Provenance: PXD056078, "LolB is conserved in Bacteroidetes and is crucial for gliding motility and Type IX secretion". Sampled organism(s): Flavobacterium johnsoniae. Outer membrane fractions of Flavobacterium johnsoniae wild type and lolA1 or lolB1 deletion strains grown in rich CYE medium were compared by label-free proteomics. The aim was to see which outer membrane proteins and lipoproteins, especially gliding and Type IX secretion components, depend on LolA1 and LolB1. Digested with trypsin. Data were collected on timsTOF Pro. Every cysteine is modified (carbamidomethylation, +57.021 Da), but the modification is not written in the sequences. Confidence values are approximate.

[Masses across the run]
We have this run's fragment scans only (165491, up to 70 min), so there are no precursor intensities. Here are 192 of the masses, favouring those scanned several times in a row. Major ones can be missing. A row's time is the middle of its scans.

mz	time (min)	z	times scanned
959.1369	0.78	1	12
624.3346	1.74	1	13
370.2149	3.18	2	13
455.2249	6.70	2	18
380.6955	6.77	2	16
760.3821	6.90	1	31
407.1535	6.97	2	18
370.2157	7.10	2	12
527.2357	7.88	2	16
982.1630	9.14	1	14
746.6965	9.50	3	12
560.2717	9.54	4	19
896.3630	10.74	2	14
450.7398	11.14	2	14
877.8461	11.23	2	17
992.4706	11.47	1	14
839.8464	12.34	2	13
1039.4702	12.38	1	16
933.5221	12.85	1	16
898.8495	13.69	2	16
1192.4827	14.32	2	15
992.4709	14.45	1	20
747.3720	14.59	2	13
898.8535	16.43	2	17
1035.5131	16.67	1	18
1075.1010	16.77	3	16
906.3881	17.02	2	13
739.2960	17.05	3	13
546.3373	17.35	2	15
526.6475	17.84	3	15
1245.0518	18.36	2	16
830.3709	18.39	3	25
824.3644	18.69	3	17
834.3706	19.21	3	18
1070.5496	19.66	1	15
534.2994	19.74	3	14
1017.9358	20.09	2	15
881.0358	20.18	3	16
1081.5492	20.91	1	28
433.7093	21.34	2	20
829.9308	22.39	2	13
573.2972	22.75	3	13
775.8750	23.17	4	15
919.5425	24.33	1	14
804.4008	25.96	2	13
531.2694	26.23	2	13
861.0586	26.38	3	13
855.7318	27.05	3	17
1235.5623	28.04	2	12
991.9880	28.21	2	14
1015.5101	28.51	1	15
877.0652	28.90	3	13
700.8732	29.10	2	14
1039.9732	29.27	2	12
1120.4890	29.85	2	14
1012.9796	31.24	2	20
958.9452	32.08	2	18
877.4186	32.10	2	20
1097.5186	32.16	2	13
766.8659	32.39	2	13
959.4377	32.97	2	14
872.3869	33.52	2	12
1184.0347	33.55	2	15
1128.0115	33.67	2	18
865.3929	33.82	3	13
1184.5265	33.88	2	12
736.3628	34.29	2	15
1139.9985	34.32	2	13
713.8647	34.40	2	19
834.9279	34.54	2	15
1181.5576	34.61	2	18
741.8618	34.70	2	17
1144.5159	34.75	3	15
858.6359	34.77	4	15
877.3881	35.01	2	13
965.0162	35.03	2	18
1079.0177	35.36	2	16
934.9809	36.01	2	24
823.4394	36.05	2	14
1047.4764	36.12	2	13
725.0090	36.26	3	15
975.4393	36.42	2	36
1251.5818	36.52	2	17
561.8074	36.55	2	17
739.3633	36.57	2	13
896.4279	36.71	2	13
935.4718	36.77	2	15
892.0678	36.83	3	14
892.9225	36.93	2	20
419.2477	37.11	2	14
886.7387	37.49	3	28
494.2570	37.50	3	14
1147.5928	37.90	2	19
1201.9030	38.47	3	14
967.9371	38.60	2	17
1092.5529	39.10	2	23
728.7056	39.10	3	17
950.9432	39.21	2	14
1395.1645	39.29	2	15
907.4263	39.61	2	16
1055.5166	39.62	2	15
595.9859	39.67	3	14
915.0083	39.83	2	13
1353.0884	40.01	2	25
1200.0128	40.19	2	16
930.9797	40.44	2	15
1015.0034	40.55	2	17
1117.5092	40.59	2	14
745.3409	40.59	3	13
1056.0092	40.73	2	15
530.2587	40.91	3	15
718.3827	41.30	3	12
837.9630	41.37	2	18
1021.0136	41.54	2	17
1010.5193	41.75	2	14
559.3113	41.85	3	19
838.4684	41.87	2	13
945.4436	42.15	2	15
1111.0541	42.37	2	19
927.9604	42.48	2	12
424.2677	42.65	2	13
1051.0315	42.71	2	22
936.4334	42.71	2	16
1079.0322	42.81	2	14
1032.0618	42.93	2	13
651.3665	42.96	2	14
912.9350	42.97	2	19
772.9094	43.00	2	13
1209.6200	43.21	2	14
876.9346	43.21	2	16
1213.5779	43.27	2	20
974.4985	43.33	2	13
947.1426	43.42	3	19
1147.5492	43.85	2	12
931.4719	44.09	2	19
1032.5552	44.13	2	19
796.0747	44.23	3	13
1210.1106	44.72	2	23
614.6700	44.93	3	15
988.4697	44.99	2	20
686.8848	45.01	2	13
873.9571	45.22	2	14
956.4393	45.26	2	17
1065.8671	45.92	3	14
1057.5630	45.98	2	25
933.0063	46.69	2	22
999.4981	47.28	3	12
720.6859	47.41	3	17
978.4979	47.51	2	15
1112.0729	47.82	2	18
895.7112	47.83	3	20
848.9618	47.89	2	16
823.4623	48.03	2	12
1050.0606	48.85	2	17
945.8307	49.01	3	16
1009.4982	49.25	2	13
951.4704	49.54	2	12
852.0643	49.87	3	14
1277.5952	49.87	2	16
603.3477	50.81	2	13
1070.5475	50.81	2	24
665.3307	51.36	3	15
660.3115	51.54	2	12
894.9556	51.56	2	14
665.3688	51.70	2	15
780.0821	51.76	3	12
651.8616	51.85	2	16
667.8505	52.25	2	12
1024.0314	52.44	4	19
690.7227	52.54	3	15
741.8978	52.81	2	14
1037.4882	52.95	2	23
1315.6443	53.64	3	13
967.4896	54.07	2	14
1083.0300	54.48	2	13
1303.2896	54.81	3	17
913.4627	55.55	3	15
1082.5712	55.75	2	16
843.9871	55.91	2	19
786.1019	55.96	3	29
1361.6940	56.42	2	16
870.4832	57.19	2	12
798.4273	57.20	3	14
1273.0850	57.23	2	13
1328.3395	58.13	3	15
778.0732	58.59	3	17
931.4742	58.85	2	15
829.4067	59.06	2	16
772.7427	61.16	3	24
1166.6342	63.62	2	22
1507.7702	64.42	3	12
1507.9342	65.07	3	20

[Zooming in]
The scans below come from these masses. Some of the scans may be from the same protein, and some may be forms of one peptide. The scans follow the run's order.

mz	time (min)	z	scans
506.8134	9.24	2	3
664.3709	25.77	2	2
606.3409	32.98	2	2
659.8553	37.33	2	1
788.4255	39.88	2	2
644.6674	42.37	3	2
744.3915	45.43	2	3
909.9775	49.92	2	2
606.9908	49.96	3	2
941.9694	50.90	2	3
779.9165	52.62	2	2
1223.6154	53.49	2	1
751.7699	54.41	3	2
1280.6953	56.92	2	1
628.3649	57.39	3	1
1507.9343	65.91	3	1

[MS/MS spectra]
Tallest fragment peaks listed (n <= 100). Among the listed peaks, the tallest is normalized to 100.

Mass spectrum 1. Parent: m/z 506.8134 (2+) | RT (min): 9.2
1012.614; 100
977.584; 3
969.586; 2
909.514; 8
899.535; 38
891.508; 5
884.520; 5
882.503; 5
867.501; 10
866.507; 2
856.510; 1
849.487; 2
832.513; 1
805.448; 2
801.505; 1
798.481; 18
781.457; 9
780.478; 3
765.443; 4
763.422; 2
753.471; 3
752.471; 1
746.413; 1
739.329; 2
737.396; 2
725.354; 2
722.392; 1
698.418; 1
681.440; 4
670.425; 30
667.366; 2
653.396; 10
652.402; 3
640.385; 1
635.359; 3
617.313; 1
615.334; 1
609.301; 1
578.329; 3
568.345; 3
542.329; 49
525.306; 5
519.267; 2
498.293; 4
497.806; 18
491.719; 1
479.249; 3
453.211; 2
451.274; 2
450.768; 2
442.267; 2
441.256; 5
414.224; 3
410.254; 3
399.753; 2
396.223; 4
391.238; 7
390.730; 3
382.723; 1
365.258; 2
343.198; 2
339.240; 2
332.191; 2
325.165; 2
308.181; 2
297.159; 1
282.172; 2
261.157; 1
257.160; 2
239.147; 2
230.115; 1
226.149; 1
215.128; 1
Peak annotations: {"y2": 261.16, "y3": 332.19, "y5": 542.33, "y6": 670.43, "y7": 798.48, "y7 2+": 399.75, "y8": 899.54, "b3": 343.20, "b5": 568.35, "b6": 681.44, "b7": 752.47, "b8": 866.51, "y5-NH3": 525.31, "y6-NH3": 653.40, "y7-NH3": 781.46, "y7-NH3 2+": 391.24, "y8-NH3": 882.50, "y8-H2O 2+": 441.26, "b8-NH3": 849.49, "p-H2O 2+": 497.81, "p-NH3 2+": 498.29, "p": 1012.61, "int TQ": 230.12, "int QK": 257.16, "int KPI": 339.24, "int PIAN": 396.22}
Best candidate: LTQKPIANK 99%
Source protein: Inosine-5'-monophosphate dehydrogenase (guaB, A0A1M7C5P0)

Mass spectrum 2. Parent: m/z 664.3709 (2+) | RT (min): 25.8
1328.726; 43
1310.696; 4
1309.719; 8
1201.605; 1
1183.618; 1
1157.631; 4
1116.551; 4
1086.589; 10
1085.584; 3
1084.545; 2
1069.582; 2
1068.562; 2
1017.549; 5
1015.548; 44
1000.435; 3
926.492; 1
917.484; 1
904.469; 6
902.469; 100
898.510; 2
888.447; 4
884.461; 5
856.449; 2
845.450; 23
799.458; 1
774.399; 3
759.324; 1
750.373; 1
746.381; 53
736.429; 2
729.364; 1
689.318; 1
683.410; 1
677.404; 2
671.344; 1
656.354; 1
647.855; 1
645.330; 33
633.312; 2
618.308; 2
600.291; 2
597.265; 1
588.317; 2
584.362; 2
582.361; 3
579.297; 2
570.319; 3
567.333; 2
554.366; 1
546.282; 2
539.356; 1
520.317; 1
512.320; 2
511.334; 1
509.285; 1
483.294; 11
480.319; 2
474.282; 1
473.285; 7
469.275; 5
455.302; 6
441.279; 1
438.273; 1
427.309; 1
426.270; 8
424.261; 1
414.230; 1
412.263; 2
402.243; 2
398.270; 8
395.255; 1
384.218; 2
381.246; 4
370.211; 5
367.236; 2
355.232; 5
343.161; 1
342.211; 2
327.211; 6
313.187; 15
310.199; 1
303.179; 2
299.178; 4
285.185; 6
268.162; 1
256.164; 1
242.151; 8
Peak annotations: {"y2": 303.18, "y3": 402.24, "y4": 473.29, "y5": 588.32, "y6": 645.33, "y7": 746.38, "y8": 845.45, "y9": 902.47, "y10": 1015.55, "y11": 1086.59, "y12": 1157.63, "b3": 242.15, "b4": 313.19, "b5": 426.27, "b6": 483.29, "b7": 582.36, "b8": 683.41, "b11": 926.49, "y7-NH3": 729.36, "y8-H2O 2+": 414.23, "y9-H2O": 884.46, "y11-NH3": 1069.58, "y12-H2O 2+": 570.32, "a7": 554.37, "int AAI": 256.16, "int GDAV": 343.16}
Best candidate: VAAAIGVTGDAVQR 99%
Source protein: Inosine-5'-monophosphate dehydrogenase (guaB, A0A1M7C5P0)

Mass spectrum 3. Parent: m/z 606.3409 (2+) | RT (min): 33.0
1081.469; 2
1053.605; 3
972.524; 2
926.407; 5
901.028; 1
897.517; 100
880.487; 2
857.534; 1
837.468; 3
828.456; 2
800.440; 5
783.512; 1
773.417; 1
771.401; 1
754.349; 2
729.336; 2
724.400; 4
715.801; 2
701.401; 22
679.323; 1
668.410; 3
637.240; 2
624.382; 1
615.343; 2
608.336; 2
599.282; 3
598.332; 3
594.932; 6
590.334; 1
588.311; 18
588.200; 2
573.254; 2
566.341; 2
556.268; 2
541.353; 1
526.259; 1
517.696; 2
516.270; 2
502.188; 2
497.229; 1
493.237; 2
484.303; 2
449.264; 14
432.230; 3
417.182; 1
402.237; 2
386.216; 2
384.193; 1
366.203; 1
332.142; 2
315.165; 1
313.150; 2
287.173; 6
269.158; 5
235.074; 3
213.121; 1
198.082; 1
Peak annotations: {"y6": 588.31, "y7": 701.40, "y9": 897.52, "y9 2+": 449.26, "y11": 1053.61, "b4": 315.17, "b7": 624.38, "y9-NH3": 880.49, "a4": 287.17}
Best candidate: GTGVPVIADGGIR 90%
Source protein: Inosine-5'-monophosphate dehydrogenase (guaB, A0A1M7C5P0)

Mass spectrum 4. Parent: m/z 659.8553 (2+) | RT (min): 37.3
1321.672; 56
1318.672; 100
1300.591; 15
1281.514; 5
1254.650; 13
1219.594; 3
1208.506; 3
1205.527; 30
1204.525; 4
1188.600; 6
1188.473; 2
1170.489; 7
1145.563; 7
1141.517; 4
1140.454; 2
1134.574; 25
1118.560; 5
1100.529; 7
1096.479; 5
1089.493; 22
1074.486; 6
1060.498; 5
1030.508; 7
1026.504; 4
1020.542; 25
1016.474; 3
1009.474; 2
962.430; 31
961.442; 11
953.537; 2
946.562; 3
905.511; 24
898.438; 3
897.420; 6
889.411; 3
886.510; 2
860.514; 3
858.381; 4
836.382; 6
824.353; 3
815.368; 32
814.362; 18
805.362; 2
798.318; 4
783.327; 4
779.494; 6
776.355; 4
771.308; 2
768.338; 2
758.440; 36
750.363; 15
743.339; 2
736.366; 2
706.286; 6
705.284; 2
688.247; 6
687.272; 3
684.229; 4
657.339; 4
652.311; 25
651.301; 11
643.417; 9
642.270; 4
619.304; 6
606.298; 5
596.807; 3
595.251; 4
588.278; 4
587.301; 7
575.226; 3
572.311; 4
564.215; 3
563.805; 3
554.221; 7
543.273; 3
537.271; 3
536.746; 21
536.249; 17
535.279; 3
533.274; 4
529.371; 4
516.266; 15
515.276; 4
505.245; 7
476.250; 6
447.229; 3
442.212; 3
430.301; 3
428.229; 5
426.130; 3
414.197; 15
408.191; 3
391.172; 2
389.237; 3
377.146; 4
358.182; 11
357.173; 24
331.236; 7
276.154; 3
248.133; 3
Peak annotations: {"y3": 331.24, "y4": 430.30, "y5": 529.37, "y6": 643.42, "y7": 758.44, "y8": 905.51, "y9": 1020.54, "y10": 1134.57, "b4": 414.20, "b8": 889.41, "y11-NH3": 1188.60}
Best candidate: LANDFDNVVAIK 99%
Source protein: 4-hydroxy-tetrahydrodipicolinate synthase (dapA, A5FE82)
Likely interfering peptide: IDQFYDM[Oxidation]IEK/2 at m/z 659.31, with y2 276.15, y3 389.24, y5 651.30, y6 814.36, y8 1089.49, y9 1204.53

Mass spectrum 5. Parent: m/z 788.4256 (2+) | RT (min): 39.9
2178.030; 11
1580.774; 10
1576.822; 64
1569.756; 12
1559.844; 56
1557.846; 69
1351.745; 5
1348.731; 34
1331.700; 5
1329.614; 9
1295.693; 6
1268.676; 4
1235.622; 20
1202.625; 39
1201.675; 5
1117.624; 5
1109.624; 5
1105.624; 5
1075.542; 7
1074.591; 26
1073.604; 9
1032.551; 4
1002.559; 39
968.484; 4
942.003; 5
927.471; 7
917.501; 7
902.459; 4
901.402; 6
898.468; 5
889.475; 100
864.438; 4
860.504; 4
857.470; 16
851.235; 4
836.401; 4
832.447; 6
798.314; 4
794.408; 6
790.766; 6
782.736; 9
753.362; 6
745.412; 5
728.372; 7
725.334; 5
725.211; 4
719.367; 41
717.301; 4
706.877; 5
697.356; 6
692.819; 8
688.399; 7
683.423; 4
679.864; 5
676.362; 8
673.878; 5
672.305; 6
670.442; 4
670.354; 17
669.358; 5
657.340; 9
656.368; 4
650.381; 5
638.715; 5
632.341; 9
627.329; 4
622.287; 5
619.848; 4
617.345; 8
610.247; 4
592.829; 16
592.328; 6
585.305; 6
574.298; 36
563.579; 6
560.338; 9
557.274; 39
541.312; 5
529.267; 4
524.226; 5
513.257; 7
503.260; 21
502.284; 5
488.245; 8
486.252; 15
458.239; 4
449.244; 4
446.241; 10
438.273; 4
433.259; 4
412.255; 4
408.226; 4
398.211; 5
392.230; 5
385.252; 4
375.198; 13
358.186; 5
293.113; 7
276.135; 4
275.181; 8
Peak annotations: {"y6": 719.37, "y7": 832.45, "y8": 889.48, "y9": 1002.56, "y10": 1073.60, "y11": 1201.68, "y12": 1348.73, "b3": 375.20, "b4": 503.26, "b5": 574.30, "y11-H2O 2+": 592.33, "y11-NH3 2+": 592.83, "y12-NH3": 1331.70, "b5-NH3": 557.27, "b6-NH3": 670.35, "int VFQA": 446.24}
Best candidate: QVFQALGITENTVR 98%
Source protein: 4-hydroxy-tetrahydrodipicolinate synthase (dapA, A5FE82)

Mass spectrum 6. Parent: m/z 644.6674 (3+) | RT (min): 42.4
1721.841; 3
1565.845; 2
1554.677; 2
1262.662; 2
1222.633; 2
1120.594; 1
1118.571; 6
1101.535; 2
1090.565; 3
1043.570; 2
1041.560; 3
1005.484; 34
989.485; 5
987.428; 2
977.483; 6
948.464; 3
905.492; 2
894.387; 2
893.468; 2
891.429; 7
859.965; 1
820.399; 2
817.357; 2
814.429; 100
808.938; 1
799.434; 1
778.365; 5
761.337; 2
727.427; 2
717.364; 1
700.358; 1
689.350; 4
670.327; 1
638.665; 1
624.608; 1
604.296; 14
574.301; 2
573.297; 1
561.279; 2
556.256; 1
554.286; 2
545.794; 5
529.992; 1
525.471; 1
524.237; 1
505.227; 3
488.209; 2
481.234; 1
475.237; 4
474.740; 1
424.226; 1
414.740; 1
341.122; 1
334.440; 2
Peak annotations: {"y4": 505.23, "y5": 604.30, "y7": 814.43, "y10": 1041.56, "b7": 778.37, "b9": 948.46, "b9 2+": 474.74, "b10": 1005.48, "b11": 1118.57, "y6-NH3": 700.36, "y15-H2O 2+": 799.43, "b5-H2O": 556.26, "b7-NH3": 761.34, "b11-NH3": 1101.54, "p-H2O 3+": 638.67, "int PIVDE": 554.29}
Best candidate: NAMKEFGIGGIPIVDENK 90%
Source protein: Inosine-5'-monophosphate dehydrogenase (guaB, A0A1M7C5P0)

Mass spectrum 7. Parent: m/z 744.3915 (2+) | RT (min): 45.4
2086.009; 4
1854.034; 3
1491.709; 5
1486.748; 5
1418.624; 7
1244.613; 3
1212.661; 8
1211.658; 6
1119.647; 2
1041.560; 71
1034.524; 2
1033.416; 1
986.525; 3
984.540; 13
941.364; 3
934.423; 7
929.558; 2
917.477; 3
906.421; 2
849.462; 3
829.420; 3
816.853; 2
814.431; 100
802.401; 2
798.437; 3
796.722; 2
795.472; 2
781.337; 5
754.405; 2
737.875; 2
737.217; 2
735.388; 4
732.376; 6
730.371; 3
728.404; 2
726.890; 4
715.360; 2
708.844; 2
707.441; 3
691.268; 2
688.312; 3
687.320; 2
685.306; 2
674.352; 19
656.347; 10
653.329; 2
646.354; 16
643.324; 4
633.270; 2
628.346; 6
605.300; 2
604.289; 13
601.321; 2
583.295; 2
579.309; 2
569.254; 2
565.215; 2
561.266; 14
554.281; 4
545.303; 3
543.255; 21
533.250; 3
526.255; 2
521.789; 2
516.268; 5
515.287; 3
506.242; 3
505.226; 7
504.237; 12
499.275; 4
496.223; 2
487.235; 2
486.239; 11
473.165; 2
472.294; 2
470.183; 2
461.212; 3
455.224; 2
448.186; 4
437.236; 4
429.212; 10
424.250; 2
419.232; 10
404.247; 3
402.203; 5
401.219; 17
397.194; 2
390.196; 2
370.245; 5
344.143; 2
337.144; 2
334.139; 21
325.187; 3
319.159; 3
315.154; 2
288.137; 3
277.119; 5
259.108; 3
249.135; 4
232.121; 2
Compared with scan 6, the neutral mass is about 444.21 Da lighter. The peaks in common include scan 6's y4, y5, y7 and y10. Shifted by that mass: scan 6's b10 to 561.27 (b6 here), b11 to 674.35 (b7 here).
Peak annotations: {"y3": 390.20, "y4": 505.23, "y5": 604.29, "y7": 814.43, "y9": 984.54, "y10": 1041.56, "y12": 1211.66, "b2": 277.12, "b3": 334.14, "b5": 504.24, "b6": 561.27, "b7": 674.35, "b2-H2O": 259.11, "b4-H2O": 429.21, "b5-H2O": 486.24, "b6-H2O": 543.26, "b7-H2O": 656.35, "a7": 646.35, "p-H2O 2+": 735.39, "int GGIP": 325.19, "int VDE": 344.14, "int PIVDE": 554.28, "y12 isotope": 1212.66}
Best candidate: EFGIGGIPIVDENK 99%
Source protein: Inosine-5'-monophosphate dehydrogenase (guaB, A0A1M7C5P0)

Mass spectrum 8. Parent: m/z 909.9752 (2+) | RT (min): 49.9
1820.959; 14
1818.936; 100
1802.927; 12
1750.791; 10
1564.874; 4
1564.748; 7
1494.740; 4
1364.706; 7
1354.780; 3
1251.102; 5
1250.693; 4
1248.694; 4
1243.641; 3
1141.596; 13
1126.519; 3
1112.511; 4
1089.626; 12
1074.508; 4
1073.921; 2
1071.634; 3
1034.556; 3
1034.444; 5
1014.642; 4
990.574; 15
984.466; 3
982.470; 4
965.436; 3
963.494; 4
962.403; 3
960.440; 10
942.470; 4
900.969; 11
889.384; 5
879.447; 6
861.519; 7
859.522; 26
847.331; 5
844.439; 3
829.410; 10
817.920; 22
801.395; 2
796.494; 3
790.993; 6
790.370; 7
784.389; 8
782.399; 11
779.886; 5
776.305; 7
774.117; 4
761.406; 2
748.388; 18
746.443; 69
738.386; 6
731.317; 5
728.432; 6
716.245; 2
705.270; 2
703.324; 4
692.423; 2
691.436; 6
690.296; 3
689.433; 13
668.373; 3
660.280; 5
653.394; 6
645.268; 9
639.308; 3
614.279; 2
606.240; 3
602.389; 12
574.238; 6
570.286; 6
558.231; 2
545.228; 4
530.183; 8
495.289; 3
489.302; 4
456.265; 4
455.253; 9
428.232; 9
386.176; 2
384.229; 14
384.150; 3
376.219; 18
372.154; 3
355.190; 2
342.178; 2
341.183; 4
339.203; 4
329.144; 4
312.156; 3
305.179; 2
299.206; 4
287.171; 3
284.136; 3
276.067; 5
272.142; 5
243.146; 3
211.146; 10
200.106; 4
Peak annotations: {"y3": 305.18, "y4": 376.22, "y5": 489.30, "y6": 602.39, "y7": 689.43, "y8": 746.44, "y9": 859.52, "y10": 990.57, "y11": 1089.63, "y13": 1364.71, "y16 2+": 782.40, "y17 2+": 817.92, "b5": 384.23, "b6": 455.25, "b7": 570.29, "b10": 960.44, "y3-H2O": 287.17, "y8-H2O": 728.43, "y11-H2O": 1071.63, "b12-H2O": 1112.51, "p-H2O 2+": 900.97}
Best candidate: AIAAGADCVMLGSLLAGTK 99%
Source protein: Inosine-5'-monophosphate dehydrogenase (guaB, A0A1M7C5P0)

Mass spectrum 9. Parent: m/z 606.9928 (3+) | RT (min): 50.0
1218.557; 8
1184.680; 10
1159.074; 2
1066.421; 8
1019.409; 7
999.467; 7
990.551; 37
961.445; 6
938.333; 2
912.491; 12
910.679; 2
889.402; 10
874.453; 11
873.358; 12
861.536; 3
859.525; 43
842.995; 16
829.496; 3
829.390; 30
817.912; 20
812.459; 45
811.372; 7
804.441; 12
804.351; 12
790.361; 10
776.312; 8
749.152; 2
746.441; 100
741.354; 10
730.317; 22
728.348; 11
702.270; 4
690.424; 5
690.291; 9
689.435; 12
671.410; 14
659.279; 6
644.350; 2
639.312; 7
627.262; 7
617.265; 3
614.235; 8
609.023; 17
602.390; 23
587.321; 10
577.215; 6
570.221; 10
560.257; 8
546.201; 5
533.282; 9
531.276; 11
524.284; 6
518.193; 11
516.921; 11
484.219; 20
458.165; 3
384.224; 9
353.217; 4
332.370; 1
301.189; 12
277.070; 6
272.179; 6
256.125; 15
The same neutral mass as scan 8, at another charge and at about the same time. Recurring here: that scan's b5, y6, y8, y9 and y17 2+.
Peak annotations: {"y6": 602.39, "y8": 746.44, "y9": 859.53, "y10": 990.55, "y17 2+": 817.91, "y18 2+": 874.45, "b5": 384.22, "b8": 730.32, "b9": 829.39, "y7-H2O": 671.41, "b9-H2O": 811.37}
Best candidate: AIAAGADCVMLGSLLAGTK 90%
Source protein: Inosine-5'-monophosphate dehydrogenase (guaB, A0A1M7C5P0)

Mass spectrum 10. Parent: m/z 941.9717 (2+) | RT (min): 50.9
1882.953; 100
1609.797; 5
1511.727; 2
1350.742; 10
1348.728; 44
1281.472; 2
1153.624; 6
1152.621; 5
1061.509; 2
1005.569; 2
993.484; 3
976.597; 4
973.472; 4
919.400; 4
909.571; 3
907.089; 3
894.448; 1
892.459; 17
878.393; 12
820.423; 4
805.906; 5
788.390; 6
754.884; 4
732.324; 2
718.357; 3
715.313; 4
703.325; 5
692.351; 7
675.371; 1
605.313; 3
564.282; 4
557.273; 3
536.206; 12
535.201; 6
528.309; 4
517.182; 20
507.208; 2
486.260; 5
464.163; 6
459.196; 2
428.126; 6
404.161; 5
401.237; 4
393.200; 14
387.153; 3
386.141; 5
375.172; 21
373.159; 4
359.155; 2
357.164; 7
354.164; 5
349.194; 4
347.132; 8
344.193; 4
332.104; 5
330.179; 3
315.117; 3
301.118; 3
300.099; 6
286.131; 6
Peak annotations: {"y5": 605.31, "y6": 692.35, "y8": 892.46, "y10": 1152.62, "y12": 1348.73, "y13 2+": 754.88, "y14": 1609.80, "b4": 375.17, "b5": 535.20, "b8": 878.39, "y7-NH3": 788.39, "b4-H2O": 357.16, "b5-H2O": 517.18, "b9-H2O": 973.47, "a5": 507.21, "int LSLS": 401.24, "int AMTC": 464.16, "y10 isotope": 1153.62}
Best candidate: AAMTCPVFLSLSSEIEK 99%
Source protein: Osmotically inducible protein OsmC (BKM63_12805, A0A1J7BRT2)

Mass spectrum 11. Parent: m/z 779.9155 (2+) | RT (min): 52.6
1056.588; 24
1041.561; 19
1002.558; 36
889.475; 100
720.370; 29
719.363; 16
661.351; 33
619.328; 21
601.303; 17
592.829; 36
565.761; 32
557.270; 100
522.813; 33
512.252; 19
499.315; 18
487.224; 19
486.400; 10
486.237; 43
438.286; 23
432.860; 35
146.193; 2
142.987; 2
Against scan 5, this peptide measures about 17.02 Da lighter. The peaks in common include scan 5's y6, y8 and y9. Shifted by that mass: that scan's b4 to 486.24, b5 to 557.27.
Peak annotations: {"y6": 719.36, "y8": 889.48, "y9": 1002.56, "b4": 486.24, "b5": 557.27, "y5-NH3": 601.30, "y10-NH3": 1056.59, "y11-NH3 2+": 592.83}
Best candidate: [Gln->pyro-Glu]-QVFQALGITENTVR 90%
Source protein: 4-hydroxy-tetrahydrodipicolinate synthase (dapA, A5FE82)

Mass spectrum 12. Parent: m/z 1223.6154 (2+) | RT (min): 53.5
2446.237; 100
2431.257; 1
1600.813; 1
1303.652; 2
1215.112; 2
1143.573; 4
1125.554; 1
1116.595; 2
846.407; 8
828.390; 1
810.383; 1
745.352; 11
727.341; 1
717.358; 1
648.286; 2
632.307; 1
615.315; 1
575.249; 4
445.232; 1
Peak annotations: {"y7": 846.41, "y11": 1303.65, "b11": 1143.57, "b15": 1600.81, "y7-H2O": 828.39, "b11-H2O": 1125.55, "p-NH3 2+": 1215.11}
Best candidate: DLNVDLVDSTAEVTKIM[Oxidation]NAEPR 60%
Source protein: Osmotically inducible protein OsmC (BKM63_12805, A0A1J7BRT2), if the peptide is right

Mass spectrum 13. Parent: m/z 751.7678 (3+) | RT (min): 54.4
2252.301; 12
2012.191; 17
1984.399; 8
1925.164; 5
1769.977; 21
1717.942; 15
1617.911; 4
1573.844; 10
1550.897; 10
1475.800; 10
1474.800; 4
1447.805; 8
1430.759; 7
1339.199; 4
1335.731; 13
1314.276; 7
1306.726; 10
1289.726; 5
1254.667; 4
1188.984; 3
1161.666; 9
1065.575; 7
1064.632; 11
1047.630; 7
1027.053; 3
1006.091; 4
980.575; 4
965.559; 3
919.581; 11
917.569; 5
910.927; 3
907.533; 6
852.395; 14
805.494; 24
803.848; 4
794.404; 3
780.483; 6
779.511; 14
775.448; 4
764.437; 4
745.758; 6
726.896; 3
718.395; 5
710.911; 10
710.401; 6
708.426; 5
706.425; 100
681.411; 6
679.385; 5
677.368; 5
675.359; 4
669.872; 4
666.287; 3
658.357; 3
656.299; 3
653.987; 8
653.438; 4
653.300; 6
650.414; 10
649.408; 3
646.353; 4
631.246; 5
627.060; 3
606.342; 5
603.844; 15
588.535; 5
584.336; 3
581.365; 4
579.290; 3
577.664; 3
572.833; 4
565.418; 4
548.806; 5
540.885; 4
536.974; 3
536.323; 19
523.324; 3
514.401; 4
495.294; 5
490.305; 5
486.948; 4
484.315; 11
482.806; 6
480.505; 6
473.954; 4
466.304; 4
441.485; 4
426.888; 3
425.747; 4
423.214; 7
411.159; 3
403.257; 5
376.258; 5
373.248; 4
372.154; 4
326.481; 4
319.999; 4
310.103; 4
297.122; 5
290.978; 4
Peak annotations: {"y4": 536.32, "y5": 649.41, "y6": 706.43, "y7": 805.49, "y7 2+": 403.26, "y9": 1047.63, "y10": 1161.67, "y11": 1289.73, "y13": 1474.80, "y14": 1573.84, "y16": 1769.98, "y18 2+": 1006.09, "b4": 484.32, "b5": 581.37, "b7": 779.51, "b11 2+": 603.84, "b12": 1335.73, "y10-NH3 2+": 572.83, "b4-H2O": 466.30, "b17-NH3 2+": 907.53, "p-H2O 3+": 745.76, "int QNE": 372.15}
Best candidate: IEKLPVVNAQNELVGLITFR 99%
Source protein: Inosine-5'-monophosphate dehydrogenase (guaB, A0A1M7C5P0)

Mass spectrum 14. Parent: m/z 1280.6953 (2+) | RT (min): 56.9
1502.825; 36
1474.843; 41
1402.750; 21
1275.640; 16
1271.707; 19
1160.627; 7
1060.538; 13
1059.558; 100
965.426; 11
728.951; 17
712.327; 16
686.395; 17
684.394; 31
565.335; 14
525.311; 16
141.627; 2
Peak annotations: {"y9": 1059.56, "y11": 1271.71, "b7": 684.39, "b13": 1402.75, "b6-H2O": 565.34}
Best candidate: IIGEGLTYDDVLLVPNYSNVLPR 60%
Source protein: Inosine-5'-monophosphate dehydrogenase (guaB, A0A1M7C5P0), if the peptide is right

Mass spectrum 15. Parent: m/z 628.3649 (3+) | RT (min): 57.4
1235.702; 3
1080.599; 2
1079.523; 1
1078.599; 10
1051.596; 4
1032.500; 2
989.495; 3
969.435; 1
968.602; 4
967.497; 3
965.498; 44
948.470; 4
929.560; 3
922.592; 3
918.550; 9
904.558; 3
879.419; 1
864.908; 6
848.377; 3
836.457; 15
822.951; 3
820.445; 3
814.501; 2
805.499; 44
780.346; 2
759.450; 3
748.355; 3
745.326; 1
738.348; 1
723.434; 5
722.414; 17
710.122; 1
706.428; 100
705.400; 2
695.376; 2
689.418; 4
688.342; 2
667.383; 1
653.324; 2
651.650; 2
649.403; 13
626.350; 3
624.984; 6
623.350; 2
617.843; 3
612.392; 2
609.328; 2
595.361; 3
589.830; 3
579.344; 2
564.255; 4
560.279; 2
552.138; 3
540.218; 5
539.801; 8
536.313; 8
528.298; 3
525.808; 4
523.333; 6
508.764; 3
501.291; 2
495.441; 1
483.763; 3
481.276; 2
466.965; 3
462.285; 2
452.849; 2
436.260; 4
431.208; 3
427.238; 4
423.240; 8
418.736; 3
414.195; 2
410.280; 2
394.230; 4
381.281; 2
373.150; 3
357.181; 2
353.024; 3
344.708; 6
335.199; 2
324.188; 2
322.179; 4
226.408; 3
Against scan 13, this peptide measures about 370.21 Da lighter. Shared peaks include that scan's y4, y5, y6 and y7.
Peak annotations: {"y3": 423.24, "y4": 536.31, "y5": 649.40, "y6": 706.43, "y7": 805.50, "b5": 523.33, "b7": 722.41, "b8": 836.46, "b9": 965.50, "b10": 1078.60, "y6-H2O 2+": 344.71, "b7-NH3": 705.40, "b9-NH3": 948.47, "int PVVNA": 481.28}
Best candidate: LPVVNAQNELVGLITFR 98%
Source protein: Inosine-5'-monophosphate dehydrogenase (guaB, A0A1M7C5P0)

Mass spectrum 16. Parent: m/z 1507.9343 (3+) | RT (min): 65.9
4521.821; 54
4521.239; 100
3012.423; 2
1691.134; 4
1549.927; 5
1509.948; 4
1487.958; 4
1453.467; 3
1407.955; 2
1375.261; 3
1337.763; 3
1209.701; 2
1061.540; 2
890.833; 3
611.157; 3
Peak annotations: -
Best candidate: not identified

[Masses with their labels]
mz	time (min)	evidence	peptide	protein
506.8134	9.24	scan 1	LTQKPIANK	guaB
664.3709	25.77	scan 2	VAAAIGVTGDAVQR	guaB
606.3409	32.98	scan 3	GTGVPVIADGGIR	guaB
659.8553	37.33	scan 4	LANDFDNVVAIK	dapA
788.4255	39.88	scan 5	QVFQALGITENTVR	dapA
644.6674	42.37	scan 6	NAMKEFGIGGIPIVDENK	guaB
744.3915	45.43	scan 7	EFGIGGIPIVDENK	guaB
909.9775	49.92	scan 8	AIAAGADCVMLGSLLAGTK	guaB
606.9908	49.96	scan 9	AIAAGADCVMLGSLLAGTK	guaB
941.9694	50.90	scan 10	AAMTCPVFLSLSSEIEK	Osmotically inducible protein OsmC (A0A1J7BRT2)
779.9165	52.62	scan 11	[Gln->pyro-Glu]-QVFQALGITENTVR	dapA
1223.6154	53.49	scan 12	DLNVDLVDSTAEVTKIM[Oxidation]NAEPR (uncertain)	Osmotically inducible protein OsmC (A0A1J7BRT2), if the peptide is right
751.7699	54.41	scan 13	IEKLPVVNAQNELVGLITFR	guaB
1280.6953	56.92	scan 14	IIGEGLTYDDVLLVPNYSNVLPR (uncertain)	guaB, if the peptide is right
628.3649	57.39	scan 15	LPVVNAQNELVGLITFR	guaB
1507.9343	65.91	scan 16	not assigned	-

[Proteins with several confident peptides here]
- Scans 1, 2, 3, 6, 7, 8, 9, 13 and 15: 8 peptides of Inosine-5'-monophosphate dehydrogenase (guaB, A0A1M7C5P0). These scans cover residues 115-132, 183-202, 207-215, 223-236, 333-345 and 353-371 of its 490 residues. Scan 14 may belong here too.
- Scans 4, 5 and 11: 2 peptides of 4-hydroxy-tetrahydrodipicolinate synthase (dapA, A5FE82). These scans cover residues 153-164 and 257-270 of its 293 residues.